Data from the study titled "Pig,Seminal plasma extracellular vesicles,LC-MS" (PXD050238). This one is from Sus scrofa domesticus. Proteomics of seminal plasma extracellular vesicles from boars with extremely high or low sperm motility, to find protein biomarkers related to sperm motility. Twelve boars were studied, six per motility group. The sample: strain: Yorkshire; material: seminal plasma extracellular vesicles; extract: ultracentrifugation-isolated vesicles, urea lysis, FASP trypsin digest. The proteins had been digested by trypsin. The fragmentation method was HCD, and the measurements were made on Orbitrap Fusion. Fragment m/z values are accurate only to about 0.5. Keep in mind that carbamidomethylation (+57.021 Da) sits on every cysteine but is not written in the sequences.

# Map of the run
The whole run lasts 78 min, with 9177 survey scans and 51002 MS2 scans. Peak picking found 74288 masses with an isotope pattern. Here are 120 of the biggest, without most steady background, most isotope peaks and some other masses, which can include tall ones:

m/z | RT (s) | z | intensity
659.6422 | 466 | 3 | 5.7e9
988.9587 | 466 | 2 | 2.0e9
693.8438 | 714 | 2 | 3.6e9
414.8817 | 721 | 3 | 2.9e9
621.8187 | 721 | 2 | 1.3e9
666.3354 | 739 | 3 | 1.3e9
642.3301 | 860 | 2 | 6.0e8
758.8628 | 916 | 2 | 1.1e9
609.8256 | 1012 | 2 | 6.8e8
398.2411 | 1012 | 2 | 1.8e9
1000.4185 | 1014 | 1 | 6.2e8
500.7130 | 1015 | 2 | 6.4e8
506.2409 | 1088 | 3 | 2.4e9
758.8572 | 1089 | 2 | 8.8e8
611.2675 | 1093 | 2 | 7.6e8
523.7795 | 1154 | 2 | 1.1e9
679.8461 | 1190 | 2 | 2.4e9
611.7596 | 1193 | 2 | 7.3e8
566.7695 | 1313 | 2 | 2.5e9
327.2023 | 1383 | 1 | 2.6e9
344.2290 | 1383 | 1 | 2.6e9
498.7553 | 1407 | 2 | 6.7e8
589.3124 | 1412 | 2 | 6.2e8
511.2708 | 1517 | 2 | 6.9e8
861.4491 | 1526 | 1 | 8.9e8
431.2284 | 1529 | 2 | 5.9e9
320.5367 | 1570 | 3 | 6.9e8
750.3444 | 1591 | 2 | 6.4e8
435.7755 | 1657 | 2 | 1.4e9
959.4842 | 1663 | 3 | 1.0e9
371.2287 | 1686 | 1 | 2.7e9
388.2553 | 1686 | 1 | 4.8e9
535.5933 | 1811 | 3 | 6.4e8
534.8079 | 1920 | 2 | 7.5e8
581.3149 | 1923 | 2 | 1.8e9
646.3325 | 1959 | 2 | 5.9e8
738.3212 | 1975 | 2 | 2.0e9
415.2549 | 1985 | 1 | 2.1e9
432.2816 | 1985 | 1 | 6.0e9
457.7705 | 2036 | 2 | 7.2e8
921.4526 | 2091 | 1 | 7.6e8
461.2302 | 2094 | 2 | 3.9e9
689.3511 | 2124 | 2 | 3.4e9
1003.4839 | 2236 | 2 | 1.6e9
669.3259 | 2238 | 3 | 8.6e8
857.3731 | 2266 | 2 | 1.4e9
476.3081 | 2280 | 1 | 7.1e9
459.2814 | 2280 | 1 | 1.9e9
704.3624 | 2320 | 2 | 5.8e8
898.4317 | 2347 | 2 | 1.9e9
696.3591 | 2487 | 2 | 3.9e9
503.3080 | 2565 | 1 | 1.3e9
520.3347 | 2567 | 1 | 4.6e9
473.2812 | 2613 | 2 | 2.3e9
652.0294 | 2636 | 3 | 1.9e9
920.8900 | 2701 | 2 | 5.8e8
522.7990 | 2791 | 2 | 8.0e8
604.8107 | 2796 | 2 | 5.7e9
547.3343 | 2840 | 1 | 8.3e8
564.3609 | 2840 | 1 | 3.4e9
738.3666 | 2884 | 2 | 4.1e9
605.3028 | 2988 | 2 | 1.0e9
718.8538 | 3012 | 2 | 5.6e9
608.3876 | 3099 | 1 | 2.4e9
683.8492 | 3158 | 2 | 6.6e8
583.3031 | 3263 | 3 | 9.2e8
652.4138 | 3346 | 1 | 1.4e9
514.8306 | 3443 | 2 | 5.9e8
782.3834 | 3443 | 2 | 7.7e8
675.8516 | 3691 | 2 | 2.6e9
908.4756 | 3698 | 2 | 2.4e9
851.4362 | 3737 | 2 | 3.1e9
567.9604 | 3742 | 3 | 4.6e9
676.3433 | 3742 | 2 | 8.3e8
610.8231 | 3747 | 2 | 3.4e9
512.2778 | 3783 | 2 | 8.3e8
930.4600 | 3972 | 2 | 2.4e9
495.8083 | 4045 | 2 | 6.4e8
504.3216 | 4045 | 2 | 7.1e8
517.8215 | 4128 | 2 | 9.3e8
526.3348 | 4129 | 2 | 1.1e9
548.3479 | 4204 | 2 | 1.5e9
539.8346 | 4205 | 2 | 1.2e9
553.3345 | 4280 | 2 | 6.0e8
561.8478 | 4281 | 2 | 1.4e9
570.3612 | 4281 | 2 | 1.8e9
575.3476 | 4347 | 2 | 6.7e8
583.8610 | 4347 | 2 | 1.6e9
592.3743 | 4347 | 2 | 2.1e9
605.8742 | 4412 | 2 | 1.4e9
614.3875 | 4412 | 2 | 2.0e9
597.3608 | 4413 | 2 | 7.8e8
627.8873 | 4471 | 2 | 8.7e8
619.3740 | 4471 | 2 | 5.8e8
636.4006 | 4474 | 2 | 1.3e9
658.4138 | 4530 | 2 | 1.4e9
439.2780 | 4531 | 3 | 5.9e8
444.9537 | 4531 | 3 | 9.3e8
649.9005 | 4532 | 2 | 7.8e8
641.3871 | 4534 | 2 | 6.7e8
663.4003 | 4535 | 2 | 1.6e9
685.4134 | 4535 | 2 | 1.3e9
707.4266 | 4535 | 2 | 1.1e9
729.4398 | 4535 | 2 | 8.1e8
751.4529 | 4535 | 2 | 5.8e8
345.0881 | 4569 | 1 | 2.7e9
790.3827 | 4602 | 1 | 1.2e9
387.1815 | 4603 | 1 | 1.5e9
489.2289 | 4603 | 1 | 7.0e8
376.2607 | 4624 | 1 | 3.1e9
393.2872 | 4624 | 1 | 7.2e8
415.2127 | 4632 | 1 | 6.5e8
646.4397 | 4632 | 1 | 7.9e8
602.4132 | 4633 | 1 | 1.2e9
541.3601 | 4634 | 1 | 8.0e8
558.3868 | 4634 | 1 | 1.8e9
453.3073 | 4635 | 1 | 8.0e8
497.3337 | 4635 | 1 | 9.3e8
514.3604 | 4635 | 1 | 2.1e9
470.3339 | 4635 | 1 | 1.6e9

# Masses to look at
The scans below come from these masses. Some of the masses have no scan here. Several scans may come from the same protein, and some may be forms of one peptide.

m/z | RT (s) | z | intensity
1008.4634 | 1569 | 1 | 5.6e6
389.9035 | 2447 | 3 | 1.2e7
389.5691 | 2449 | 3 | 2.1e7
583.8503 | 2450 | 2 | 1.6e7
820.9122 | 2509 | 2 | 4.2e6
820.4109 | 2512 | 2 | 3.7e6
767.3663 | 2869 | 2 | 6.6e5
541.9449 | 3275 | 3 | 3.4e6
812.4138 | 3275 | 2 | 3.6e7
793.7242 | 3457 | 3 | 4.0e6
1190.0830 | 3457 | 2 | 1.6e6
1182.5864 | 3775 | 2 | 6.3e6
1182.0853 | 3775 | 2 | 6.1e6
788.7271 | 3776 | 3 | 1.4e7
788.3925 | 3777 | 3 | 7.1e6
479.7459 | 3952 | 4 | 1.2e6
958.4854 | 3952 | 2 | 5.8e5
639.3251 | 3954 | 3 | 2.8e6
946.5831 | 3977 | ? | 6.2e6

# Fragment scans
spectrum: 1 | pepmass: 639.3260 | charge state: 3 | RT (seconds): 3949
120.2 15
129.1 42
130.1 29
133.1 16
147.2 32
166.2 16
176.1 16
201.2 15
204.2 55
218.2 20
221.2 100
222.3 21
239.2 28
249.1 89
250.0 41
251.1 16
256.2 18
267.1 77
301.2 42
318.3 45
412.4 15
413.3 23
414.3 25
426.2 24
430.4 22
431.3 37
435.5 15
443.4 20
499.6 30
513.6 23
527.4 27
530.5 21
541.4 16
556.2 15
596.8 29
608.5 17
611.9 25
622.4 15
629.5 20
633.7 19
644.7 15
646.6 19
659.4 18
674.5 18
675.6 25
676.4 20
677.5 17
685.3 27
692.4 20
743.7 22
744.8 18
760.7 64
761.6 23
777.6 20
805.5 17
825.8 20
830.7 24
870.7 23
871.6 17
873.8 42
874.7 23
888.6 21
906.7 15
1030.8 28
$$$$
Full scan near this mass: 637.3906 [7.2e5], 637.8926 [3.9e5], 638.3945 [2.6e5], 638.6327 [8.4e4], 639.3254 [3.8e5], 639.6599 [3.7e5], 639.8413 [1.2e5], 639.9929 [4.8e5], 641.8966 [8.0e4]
Annotation:
y1 +K: 147.2
y2 +G: 204.2
y3 +N: 318.3
y4 +L: 431.3
y5 +V: 530.5
y6 +E: 659.4
y7 +T: 760.7
y14^2+: 825.8
b2 +EH: 267.1
b5 +YDF: 692.4
b6 +L: 805.5
b10^2+: 629.5
y1-H2O: 129.1
y3-NH3: 301.2
y4-H2O: 413.3
y4-NH3: 414.3
b2-H2O: 249.1
a2: 239.2
b12^2+ or y13^2+: 743.7
immonium F: 120.2
y7 13C: 761.6
Hits:
1) EHYDFLTHLTEVLNGK - 99%
From: Metalloreductase STEAP4 (STEAP4, F1CNZ4)

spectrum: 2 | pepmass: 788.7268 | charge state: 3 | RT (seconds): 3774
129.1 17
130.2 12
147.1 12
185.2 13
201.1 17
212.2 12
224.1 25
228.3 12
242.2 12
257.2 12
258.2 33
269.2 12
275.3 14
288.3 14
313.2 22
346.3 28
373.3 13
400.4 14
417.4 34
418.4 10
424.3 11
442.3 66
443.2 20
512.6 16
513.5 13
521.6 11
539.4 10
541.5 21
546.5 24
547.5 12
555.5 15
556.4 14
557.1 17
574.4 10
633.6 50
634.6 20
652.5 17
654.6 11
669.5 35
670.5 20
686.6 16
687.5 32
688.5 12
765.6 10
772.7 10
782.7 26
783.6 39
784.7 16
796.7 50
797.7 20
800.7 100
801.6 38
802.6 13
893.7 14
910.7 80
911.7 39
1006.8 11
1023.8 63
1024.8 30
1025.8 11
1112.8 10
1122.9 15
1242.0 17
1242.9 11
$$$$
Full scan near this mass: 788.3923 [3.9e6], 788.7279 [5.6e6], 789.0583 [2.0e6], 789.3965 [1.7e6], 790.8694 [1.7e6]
Annotation:
y2 +QK: 275.3
y3 +A: 346.3
y4 +A: 417.4
y5 +E: 546.5
y6 +S: 633.6
y7 +Y: 796.7
y8 +N: 910.7
y9 +L: 1023.8
y10 +V: 1122.9
b4: 400.4
b6 +SS: 574.4
b7 +L: 687.5
b8 +L: 800.7
b11^2+ +PSG: 521.6
b12 +A: 1112.8
b12^2+: 557.1
b7-H2O: 669.5
b11-H2O^2+ or y9^2+: 512.6
y4 13C: 418.4
y6 13C: 634.6
b7 13C: 688.5
y7 13C: 797.7
b8 13C: 801.6
y8 13C: 911.7
y9 13C: 1024.8
Hits:
1) NPGMSSLLPSGAEVLNYSEAAQK via the M+1 peak - 99%
From: Metalloreductase STEAP4 (STEAP4, F1CNZ4)

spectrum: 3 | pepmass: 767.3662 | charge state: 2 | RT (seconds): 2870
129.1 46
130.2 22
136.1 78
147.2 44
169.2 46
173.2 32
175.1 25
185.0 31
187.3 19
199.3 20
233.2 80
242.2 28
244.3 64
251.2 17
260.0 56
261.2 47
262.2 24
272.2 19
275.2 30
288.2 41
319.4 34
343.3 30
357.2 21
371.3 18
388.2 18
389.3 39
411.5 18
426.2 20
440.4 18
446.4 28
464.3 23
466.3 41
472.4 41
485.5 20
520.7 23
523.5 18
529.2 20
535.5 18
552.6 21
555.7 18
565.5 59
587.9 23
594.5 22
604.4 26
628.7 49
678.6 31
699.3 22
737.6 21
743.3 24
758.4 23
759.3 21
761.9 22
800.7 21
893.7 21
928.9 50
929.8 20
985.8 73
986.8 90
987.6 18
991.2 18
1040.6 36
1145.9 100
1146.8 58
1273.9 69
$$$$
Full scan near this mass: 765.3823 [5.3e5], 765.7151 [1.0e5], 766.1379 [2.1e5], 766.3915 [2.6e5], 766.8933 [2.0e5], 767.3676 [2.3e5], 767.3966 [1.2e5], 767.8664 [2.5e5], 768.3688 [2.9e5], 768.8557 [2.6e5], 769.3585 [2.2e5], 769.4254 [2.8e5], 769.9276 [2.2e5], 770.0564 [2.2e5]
Annotation:
y1 +R: 175.1
y3 +GS: 319.4
y4 +F: 466.3
y5 +V: 565.5
y6 +I: 678.6
y8 +YS: 928.9
y9 +G: 985.8
y10 +C: 1145.9
y11 +Q: 1273.9
b3 +M[Oxidation]LQ: 389.3
b3-H2O: 371.3
a2: 233.2
prec-H2O^2+: 758.4
immonium Y: 136.1
y8 13C: 929.8
y10 13C: 1146.8
Hits:
1) M[Oxidation]LQCGYSIVFGSR - 99%
From: Metalloreductase STEAP4 (STEAP4, F1CNZ4)

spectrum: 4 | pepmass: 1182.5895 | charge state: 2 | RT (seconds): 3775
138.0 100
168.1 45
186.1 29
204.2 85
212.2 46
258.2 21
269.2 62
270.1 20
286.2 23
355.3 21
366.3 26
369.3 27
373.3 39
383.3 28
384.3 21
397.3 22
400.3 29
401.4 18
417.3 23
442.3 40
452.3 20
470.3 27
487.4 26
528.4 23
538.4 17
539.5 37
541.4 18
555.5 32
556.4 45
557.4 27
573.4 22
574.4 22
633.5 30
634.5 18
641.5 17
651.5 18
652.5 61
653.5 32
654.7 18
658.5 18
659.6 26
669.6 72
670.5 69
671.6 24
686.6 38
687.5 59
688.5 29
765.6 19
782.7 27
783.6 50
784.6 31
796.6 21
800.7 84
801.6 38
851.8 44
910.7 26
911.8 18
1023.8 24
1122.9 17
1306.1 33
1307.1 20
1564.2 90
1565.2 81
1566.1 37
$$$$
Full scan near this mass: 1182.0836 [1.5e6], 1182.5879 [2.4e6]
Annotation:
y4: 417.3
y6 +SE: 633.5
y7 +Y: 796.6
y8 +N: 910.7
y9 +L: 1023.8
y10 +V: 1122.9
y15: 1564.2
b2 +NP: 212.2
b3 +G: 269.2
b4 +M: 400.3
b5 +S: 487.4
b7 +SL: 687.5
b8 +L: 800.7
y5-H2O: 528.4
b4-NH3: 383.3
b5-NH3: 470.3
b6-H2O: 556.4
b7-H2O: 669.6
b8-NH3: 783.6
a7: 659.6
b8-H2O or y15^2+: 782.7
b7 13C: 688.5
b8-NH3 13C: 784.6
b8 13C: 801.6
y8 13C: 911.8
y15 13C: 1565.2
Hits:
1) NPGMSSLLPSGAEVLNYSEAAQK via the M+1 peak - 99%
From: Metalloreductase STEAP4 (STEAP4, F1CNZ4)

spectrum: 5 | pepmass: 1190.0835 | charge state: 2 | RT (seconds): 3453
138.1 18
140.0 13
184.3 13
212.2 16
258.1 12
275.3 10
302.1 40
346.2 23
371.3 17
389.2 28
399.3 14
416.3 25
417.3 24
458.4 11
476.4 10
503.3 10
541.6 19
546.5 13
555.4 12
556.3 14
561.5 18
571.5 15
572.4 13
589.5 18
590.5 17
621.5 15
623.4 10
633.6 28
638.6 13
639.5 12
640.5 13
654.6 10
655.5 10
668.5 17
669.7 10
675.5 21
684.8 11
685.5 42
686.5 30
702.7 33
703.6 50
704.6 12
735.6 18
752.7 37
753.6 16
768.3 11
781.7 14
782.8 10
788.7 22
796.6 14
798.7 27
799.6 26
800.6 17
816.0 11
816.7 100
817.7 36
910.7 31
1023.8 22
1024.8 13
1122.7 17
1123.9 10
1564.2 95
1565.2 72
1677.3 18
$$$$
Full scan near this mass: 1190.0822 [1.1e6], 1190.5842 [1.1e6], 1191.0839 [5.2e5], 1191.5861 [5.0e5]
Annotation:
y2 +QK: 275.3
y3 +A: 346.2
y5 +EA: 546.5
y6 +S: 633.6
y7 +Y: 796.6
y8 +N: 910.7
y9 +L: 1023.8
y10 +V: 1122.7
y15: 1564.2
y16 +L: 1677.3
b2 +NP: 212.2
b4 +GM[Oxidation]: 416.3
b5 +S: 503.3
b7 +SL: 703.6
b8 +L: 816.7
b4-NH3: 399.3
b7-H2O: 685.5
b8-H2O: 798.7
a2: 184.3
a7: 675.5
a8: 788.7
b7 13C: 704.6
b8 13C: 817.7
y9 13C: 1024.8
y10 13C: 1123.9
y15 13C: 1565.2
Hits:
1) NPGM[Oxidation]SSLLPSGAEVLNYSEAAQK - 99%
From: Metalloreductase STEAP4 (STEAP4, F1CNZ4)

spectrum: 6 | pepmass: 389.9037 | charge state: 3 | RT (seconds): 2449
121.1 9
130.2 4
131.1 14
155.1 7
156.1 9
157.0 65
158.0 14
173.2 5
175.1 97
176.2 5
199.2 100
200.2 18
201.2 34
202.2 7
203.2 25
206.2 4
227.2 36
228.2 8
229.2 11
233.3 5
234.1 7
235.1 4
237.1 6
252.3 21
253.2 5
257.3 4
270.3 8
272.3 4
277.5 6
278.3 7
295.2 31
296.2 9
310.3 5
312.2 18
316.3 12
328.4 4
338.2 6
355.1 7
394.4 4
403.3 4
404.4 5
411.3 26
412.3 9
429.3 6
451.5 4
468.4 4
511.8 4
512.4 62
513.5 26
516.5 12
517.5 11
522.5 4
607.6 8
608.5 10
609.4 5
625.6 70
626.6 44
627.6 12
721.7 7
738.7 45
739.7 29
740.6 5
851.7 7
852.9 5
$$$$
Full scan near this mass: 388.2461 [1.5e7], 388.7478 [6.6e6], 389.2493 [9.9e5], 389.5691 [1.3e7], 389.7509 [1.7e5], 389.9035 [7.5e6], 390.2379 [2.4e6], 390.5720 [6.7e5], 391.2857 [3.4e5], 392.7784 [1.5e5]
Annotation:
y2 +HR: 312.2
y3 +V: 411.3
y4 +T: 512.4
y5 +L: 625.6
y6 +I: 738.7
y7 +I: 851.7
b2 +SD: 203.2
b3 +I: 316.3
b4 +I: 429.3
b6^2+ +IL: 328.4
y3-NH3: 394.4
y5-NH3: 608.5
y2^2+ or y1-H2O: 157.0
y1 or a2: 175.1
y3 13C: 412.3
y4 13C: 513.5
y5-NH3 13C: 609.4
Hits:
1) SDIIILTVHR via the M+1 peak - 99%
From: Metalloreductase STEAP4 (STEAP4, F1CNZ4)

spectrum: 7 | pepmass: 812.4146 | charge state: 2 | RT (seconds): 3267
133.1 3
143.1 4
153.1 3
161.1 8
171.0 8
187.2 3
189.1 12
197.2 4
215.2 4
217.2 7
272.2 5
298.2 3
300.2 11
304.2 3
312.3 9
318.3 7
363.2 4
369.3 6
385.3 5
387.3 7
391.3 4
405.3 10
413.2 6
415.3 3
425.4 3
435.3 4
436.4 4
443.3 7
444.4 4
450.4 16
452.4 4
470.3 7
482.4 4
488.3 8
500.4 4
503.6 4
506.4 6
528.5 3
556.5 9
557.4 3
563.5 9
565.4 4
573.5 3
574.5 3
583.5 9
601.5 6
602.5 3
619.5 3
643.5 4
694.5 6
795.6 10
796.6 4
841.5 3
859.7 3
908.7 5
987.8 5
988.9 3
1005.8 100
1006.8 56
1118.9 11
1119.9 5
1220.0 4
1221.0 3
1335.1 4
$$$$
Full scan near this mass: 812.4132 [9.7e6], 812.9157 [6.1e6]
Annotation:
y3 +SEK: 363.2
y4 +S: 450.4
y5 +I: 563.5
y6 +M: 694.5
y7 +T: 795.6
y8 +L: 908.7
y9 +P: 1005.8
y9^2+: 503.6
y10 +L: 1118.9
y11 +T: 1220.0
b2 +TS: 189.1
b4 +TD: 405.3
b5 +T: 506.4
b6 +L: 619.5
b3-H2O: 272.2
b4-H2O: 387.3
b5-H2O: 488.3
b6-H2O: 601.5
b6-H2O 13C: 602.5
y7 13C: 796.6
y9 13C: 1006.8
y10 13C: 1119.9
y11 13C: 1221.0
Hits:
1) TSTDTLPLTMISSEK - 99%
From: Metalloreductase STEAP4 (STEAP4, F1CNZ4)

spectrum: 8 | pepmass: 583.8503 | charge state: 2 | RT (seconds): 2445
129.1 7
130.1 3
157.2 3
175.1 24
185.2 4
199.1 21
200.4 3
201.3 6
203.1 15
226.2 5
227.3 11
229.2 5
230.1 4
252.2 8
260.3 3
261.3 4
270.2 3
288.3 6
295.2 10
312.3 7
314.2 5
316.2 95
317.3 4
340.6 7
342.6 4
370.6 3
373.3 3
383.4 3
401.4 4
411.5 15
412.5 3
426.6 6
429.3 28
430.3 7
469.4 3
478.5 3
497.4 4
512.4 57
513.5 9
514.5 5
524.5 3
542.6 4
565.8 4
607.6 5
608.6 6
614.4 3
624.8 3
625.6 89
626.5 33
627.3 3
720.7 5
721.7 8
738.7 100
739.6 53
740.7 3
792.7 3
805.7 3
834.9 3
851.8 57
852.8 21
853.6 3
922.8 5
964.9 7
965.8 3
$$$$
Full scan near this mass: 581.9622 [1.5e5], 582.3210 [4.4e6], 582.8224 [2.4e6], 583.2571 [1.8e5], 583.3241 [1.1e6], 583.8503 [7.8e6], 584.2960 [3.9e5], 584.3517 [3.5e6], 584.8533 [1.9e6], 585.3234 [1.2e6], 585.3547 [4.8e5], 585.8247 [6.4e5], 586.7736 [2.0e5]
Annotation:
y2 +HR: 312.3
y4 +TV: 512.4
y5 +L: 625.6
y6 +I: 738.7
y7 +I: 851.8
b2 +SD: 203.1
b3 +I: 316.2
b4 +I: 429.3
b5 +I: 542.6
y1-H2O: 157.2
y2-NH3: 295.2
y5-H2O: 607.6
y6-H2O: 720.7
y6-NH3: 721.7
b2-H2O: 185.2
b5-H2O: 524.5
a3: 288.3
a4: 401.4
y1 or a2: 175.1
y3 or b4-H2O: 411.5
b4 13C: 430.3
y4 13C: 513.5
y5 13C: 626.5
y6 13C: 739.6
y7 13C: 852.8
Hits:
1) SDIIILTVHR - 99%
From: Metalloreductase STEAP4 (STEAP4, F1CNZ4)

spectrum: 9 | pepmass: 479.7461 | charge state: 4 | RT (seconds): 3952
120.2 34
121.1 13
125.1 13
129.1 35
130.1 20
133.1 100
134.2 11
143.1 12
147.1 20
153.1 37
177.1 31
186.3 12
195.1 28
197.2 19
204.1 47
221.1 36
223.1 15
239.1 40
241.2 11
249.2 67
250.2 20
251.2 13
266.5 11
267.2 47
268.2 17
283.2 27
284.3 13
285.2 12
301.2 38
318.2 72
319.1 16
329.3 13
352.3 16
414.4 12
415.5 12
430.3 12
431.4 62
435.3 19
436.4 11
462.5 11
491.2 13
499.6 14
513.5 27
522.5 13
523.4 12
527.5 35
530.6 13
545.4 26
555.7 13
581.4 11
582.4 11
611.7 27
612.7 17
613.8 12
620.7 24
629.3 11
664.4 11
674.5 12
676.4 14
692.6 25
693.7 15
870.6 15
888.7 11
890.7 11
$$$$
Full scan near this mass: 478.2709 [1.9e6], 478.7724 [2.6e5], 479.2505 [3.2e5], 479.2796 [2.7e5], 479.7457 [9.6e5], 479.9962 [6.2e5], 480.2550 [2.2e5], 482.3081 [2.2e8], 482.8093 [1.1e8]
The same neutral mass as scan 1, in a different charge state and at about the same time. The peaks in common include scan 1's b2, b10^2+, y1, y2, y3, y4 and y5.
Annotation:
y1 +K: 147.1
y2 +G: 204.1
y3 +N: 318.2
y4 +L: 431.4
y5 +V: 530.6
b2 +EH: 267.2
b3 +Y: 430.3
b4 +D: 545.4
b8^2+: 522.5
b10^2+ +LT: 629.3
y1-H2O: 129.1
y2-H2O: 186.3
b2-H2O: 249.2
a2: 239.1
b8-H2O^2+ or y5-NH3: 513.5
immonium F: 120.2
Hits:
1) EHYDFLTHLTEVLNGK - 99%
From: Metalloreductase STEAP4 (STEAP4, F1CNZ4)

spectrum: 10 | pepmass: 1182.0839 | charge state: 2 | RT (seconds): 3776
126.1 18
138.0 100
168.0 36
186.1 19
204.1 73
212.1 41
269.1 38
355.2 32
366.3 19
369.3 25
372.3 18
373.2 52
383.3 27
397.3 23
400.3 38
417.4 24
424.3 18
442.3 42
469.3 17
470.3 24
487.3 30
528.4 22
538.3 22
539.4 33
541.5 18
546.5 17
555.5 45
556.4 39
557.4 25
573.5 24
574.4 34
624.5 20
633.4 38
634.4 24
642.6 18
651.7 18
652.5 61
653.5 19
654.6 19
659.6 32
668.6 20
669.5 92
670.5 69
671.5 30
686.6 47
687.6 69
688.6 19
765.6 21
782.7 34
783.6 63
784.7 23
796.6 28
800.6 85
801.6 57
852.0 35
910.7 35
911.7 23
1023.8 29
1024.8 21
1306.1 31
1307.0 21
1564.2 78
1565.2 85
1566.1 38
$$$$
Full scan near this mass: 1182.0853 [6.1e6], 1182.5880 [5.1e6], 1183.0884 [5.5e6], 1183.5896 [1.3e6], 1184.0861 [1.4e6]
Against scan 5, the neutral mass is about 16.00 Da lighter. The peaks in common include that scan's b2, y5, y6, y7, y8, y9 and y15. Shifted by that mass: scan 5's b4 to 400.3, b5 to 487.3, b7 to 687.6, b8 to 800.6.
Annotation:
y4: 417.4
y5 +E: 546.5
y6 +S: 633.4
y7 +Y: 796.6
y8 +N: 910.7
y9 +L: 1023.8
y15: 1564.2
b2 +NP: 212.1
b3 +G: 269.1
b4 +M: 400.3
b5 +S: 487.3
b6 +S: 574.4
b7 +L: 687.6
b8 +L: 800.6
y5-H2O: 528.4
b4-NH3: 383.3
b5-H2O: 469.3
b5-NH3: 470.3
b7-H2O: 669.5
b8-NH3: 783.6
a4: 372.3
y15^2+ or b8-H2O: 782.7
b7 13C: 688.6
b8-NH3 13C: 784.7
b8 13C: 801.6
y8 13C: 911.7
y9 13C: 1024.8
y15 13C: 1565.2
Hits:
1) NPGMSSLLPSGAEVLNYSEAAQK - 99%
From: Metalloreductase STEAP4 (STEAP4, F1CNZ4)

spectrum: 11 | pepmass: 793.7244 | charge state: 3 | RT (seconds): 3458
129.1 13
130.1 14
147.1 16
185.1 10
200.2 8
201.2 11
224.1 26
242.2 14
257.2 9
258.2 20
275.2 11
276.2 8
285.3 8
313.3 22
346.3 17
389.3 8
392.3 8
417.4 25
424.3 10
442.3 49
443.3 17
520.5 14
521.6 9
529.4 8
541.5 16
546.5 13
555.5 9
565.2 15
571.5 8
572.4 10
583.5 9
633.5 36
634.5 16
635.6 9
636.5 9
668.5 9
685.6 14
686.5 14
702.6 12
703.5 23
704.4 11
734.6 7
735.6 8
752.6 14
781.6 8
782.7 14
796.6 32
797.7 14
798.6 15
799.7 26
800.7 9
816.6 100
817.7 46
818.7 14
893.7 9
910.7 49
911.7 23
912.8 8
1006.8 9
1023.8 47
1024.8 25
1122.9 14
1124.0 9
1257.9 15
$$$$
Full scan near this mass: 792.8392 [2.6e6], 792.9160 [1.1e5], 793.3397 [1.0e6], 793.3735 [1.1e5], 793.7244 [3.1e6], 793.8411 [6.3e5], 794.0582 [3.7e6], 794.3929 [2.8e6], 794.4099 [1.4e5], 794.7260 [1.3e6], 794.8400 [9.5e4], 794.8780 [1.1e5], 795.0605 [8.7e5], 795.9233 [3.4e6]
The same neutral mass as scan 5, at another charge and at about the same time. Shared peaks include that scan's y2, y3, y5, y6, y7, y8, y9 and y10.
Annotation:
y1 +K: 147.1
y2 +Q: 275.2
y3 +A: 346.3
y4 +A: 417.4
y5 +E: 546.5
y6 +S: 633.5
y7 +Y: 796.6
y8 +N: 910.7
y9 +L: 1023.8
y10 +V: 1122.9
y15^2+: 782.7
b7: 703.5
b8 +L: 816.6
b12^2+: 565.2
b13 +E: 1257.9
b15^2+ +VL: 735.6
y9-NH3: 1006.8
b6-H2O: 572.4
b7-H2O: 685.6
b7-NH3: 686.5
b8-H2O: 798.6
b8-NH3: 799.7
b11-H2O^2+: 520.5
y6 13C: 634.5
b7 13C: 704.4
y7 13C: 797.7
b8-NH3 13C: 800.7
b8 13C: 817.7
y8 13C: 911.7
y9 13C: 1024.8
y10 13C: 1124.0
Hits:
1) NPGM[Oxidation]SSLLPSGAEVLNYSEAAQK - 95%
From: Metalloreductase STEAP4 (STEAP4, F1CNZ4)

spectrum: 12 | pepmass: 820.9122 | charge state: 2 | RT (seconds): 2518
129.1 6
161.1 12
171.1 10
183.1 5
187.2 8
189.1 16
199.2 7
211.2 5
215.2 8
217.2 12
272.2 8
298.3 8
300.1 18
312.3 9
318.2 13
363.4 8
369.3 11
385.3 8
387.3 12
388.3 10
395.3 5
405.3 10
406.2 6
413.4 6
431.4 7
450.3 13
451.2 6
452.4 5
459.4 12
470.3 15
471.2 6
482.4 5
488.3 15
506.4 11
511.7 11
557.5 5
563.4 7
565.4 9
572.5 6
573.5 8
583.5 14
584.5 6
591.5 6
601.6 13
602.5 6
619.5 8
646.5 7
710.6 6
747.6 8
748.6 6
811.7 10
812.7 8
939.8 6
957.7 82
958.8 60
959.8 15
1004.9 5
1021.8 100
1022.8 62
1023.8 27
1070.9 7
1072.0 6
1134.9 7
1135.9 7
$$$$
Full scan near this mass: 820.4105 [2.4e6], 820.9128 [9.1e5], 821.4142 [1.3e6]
Annotation:
y3 +SEK: 363.4
y4 +S: 450.3
y5 +I: 563.4
y6 +M[Oxidation]: 710.6
y9 +PLT: 1021.8
y9^2+: 511.7
y10 +L: 1134.9
b2 +TS: 189.1
b4 +TD: 405.3
b5 +T: 506.4
b6 +L: 619.5
b2-H2O: 171.1
b3-H2O: 272.2
b4-H2O: 387.3
b5-H2O: 488.3
b6-H2O: 601.6
a2: 161.1
a6: 591.5
b6-H2O 13C: 602.5
y9 13C: 1022.8
Hits:
1) TSTDTLPLTM[Oxidation]ISSEK via the M+1 peak - 99%
From: Metalloreductase STEAP4 (STEAP4, F1CNZ4)

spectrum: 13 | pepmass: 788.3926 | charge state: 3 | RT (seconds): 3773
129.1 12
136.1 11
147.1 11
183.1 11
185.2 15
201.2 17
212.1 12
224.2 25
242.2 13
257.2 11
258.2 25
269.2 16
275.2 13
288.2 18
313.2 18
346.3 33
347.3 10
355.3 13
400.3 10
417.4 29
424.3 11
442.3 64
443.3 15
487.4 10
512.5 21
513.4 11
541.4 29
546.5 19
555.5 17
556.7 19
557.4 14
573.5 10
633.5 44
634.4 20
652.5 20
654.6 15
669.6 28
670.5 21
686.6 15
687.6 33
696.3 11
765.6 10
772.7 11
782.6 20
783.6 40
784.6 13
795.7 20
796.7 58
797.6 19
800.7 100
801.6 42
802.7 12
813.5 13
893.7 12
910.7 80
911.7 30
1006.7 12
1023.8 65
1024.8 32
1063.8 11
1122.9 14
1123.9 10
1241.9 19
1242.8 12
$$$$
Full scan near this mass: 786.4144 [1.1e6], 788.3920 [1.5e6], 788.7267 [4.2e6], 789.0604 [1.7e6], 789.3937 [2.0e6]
Same neutral mass as scan 10, in a different charge state and at about the same time. The peaks in common include that scan's b7, b8, y4, y5, y6, y7, y8 and y9.
Annotation:
y3 +AQK: 346.3
y4 +A: 417.4
y5 +E: 546.5
y6 +S: 633.5
y7 +Y: 796.7
y8 +N: 910.7
y9 +L: 1023.8
y10 +V: 1122.9
b3 +NPG: 269.2
b5 +MS: 487.4
b7 +SL: 687.6
b8 +L: 800.7
b13: 1241.9
y9-NH3: 1006.7
b7-H2O: 669.6
b8-NH3: 783.6
y9^2+ or b11-H2O^2+: 512.5
y6 13C: 634.4
y7 13C: 797.6
b8 13C: 801.6
y8 13C: 911.7
y9 13C: 1024.8
y10 13C: 1123.9
b13 13C: 1242.8
Hits:
1) NPGMSSLLPSGAEVLNYSEAAQK - 99%
From: Metalloreductase STEAP4 (STEAP4, F1CNZ4)

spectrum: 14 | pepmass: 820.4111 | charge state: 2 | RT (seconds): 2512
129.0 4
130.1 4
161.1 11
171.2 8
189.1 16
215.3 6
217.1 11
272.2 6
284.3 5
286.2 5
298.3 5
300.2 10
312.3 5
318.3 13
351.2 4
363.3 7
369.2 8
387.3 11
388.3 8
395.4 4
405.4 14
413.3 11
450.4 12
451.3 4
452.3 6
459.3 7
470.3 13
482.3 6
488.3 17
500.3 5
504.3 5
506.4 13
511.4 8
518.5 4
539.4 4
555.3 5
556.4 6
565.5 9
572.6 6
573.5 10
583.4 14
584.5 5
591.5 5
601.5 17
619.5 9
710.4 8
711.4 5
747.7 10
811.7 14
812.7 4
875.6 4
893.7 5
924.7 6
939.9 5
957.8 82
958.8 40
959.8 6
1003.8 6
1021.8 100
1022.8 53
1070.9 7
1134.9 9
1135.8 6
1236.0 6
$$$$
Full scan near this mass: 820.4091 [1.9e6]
Relative to scan 7, the neutral mass is about 15.99 Da heavier. Recurring here: that scan's b2, b4, b5, b6, y3 and y4. Moved by the same mass, divided by the ion's charge: that scan's y6 to 710.4, y8 to 924.7, y9 to 1021.8, y9^2+ to 511.4, y10 to 1134.9.
Annotation:
y3 +SEK: 363.3
y4 +S: 450.4
y6 +M[Oxidation]I: 710.4
y8 +LT: 924.7
y9 +P: 1021.8
y9^2+: 511.4
y10 +L: 1134.9
y11 +T: 1236.0
b2 +TS: 189.1
b4 +TD: 405.4
b5 +T: 506.4
b6 +L: 619.5
y9-H2O: 1003.8
b2-H2O: 171.2
b3-H2O: 272.2
b4-H2O: 387.3
b5-H2O: 488.3
b6-H2O: 601.5
a2: 161.1
a6: 591.5
y4 13C: 451.3
y9 13C: 1022.8
y10 13C: 1135.8
Hits:
1) TSTDTLPLTM[Oxidation]ISSEK - 99%
From: Metalloreductase STEAP4 (STEAP4, F1CNZ4)

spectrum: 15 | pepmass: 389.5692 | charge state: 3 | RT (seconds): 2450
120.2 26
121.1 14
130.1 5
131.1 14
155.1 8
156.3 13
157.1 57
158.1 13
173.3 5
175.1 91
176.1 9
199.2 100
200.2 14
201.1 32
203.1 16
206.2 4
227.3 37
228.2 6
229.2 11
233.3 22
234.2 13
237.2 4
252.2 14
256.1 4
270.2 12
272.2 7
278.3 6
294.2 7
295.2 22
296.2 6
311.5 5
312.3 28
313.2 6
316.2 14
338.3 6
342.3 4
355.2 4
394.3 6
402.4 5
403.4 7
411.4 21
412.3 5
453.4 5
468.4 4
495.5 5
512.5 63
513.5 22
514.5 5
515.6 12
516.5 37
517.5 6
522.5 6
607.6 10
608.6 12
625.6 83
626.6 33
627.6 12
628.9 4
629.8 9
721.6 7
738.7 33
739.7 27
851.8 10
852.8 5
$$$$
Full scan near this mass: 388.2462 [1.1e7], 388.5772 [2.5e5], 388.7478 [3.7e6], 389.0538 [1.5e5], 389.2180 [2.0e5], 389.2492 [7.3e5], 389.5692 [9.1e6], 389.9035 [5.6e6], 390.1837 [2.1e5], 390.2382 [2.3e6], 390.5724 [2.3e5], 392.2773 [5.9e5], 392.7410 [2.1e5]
The same neutral mass as scan 8, at another charge and at about the same time. Recurring here: scan 8's b2, b3, y2, y4, y5, y6 and y7.
Annotation:
y2 +HR: 312.3
y3 +V: 411.4
y4 +T: 512.5
y5 +L: 625.6
y6 +I: 738.7
y7 +I: 851.8
b2 +SD: 203.1
b3 +I: 316.2
y2-NH3: 295.2
y3-NH3: 394.3
y1-H2O or y2^2+: 157.1
y1 or a2: 175.1
y3 13C: 412.3
y4 13C: 513.5
y5 13C: 626.6
y7 13C: 852.8
Hits:
1) SDIIILTVHR - 99%
From: Metalloreductase STEAP4 (STEAP4, F1CNZ4)

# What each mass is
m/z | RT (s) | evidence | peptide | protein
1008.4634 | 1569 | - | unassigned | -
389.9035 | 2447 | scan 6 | SDIIILTVHR via the M+1 peak | STEAP4
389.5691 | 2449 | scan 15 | SDIIILTVHR | STEAP4
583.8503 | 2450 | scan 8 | SDIIILTVHR | STEAP4
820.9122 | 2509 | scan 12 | TSTDTLPLTM[Oxidation]ISSEK via the M+1 peak | STEAP4
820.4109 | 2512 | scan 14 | TSTDTLPLTM[Oxidation]ISSEK | STEAP4
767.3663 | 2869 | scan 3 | M[Oxidation]LQCGYSIVFGSR | STEAP4
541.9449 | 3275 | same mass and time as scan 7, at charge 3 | TSTDTLPLTMISSEK | STEAP4
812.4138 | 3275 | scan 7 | TSTDTLPLTMISSEK | STEAP4
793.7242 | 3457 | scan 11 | NPGM[Oxidation]SSLLPSGAEVLNYSEAAQK | STEAP4
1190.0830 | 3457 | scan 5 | NPGM[Oxidation]SSLLPSGAEVLNYSEAAQK | STEAP4
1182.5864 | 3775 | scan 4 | NPGMSSLLPSGAEVLNYSEAAQK via the M+1 peak | STEAP4
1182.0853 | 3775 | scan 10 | NPGMSSLLPSGAEVLNYSEAAQK | STEAP4
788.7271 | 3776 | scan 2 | NPGMSSLLPSGAEVLNYSEAAQK via the M+1 peak | STEAP4
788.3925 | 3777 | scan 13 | NPGMSSLLPSGAEVLNYSEAAQK | STEAP4
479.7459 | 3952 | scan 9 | EHYDFLTHLTEVLNGK | STEAP4
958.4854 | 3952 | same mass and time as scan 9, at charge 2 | EHYDFLTHLTEVLNGK | STEAP4
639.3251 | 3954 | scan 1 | EHYDFLTHLTEVLNGK | STEAP4
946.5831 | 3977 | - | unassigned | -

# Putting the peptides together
- Scans 1, 2, 3, 4, 5, 6, 7, 8, 9, 10, 11, 12, 13, 14 and 15: 5 peptides of Metalloreductase STEAP4 (STEAP4, F1CNZ4). These scans cover residues 4-18 and 38-99 of its 470 residues.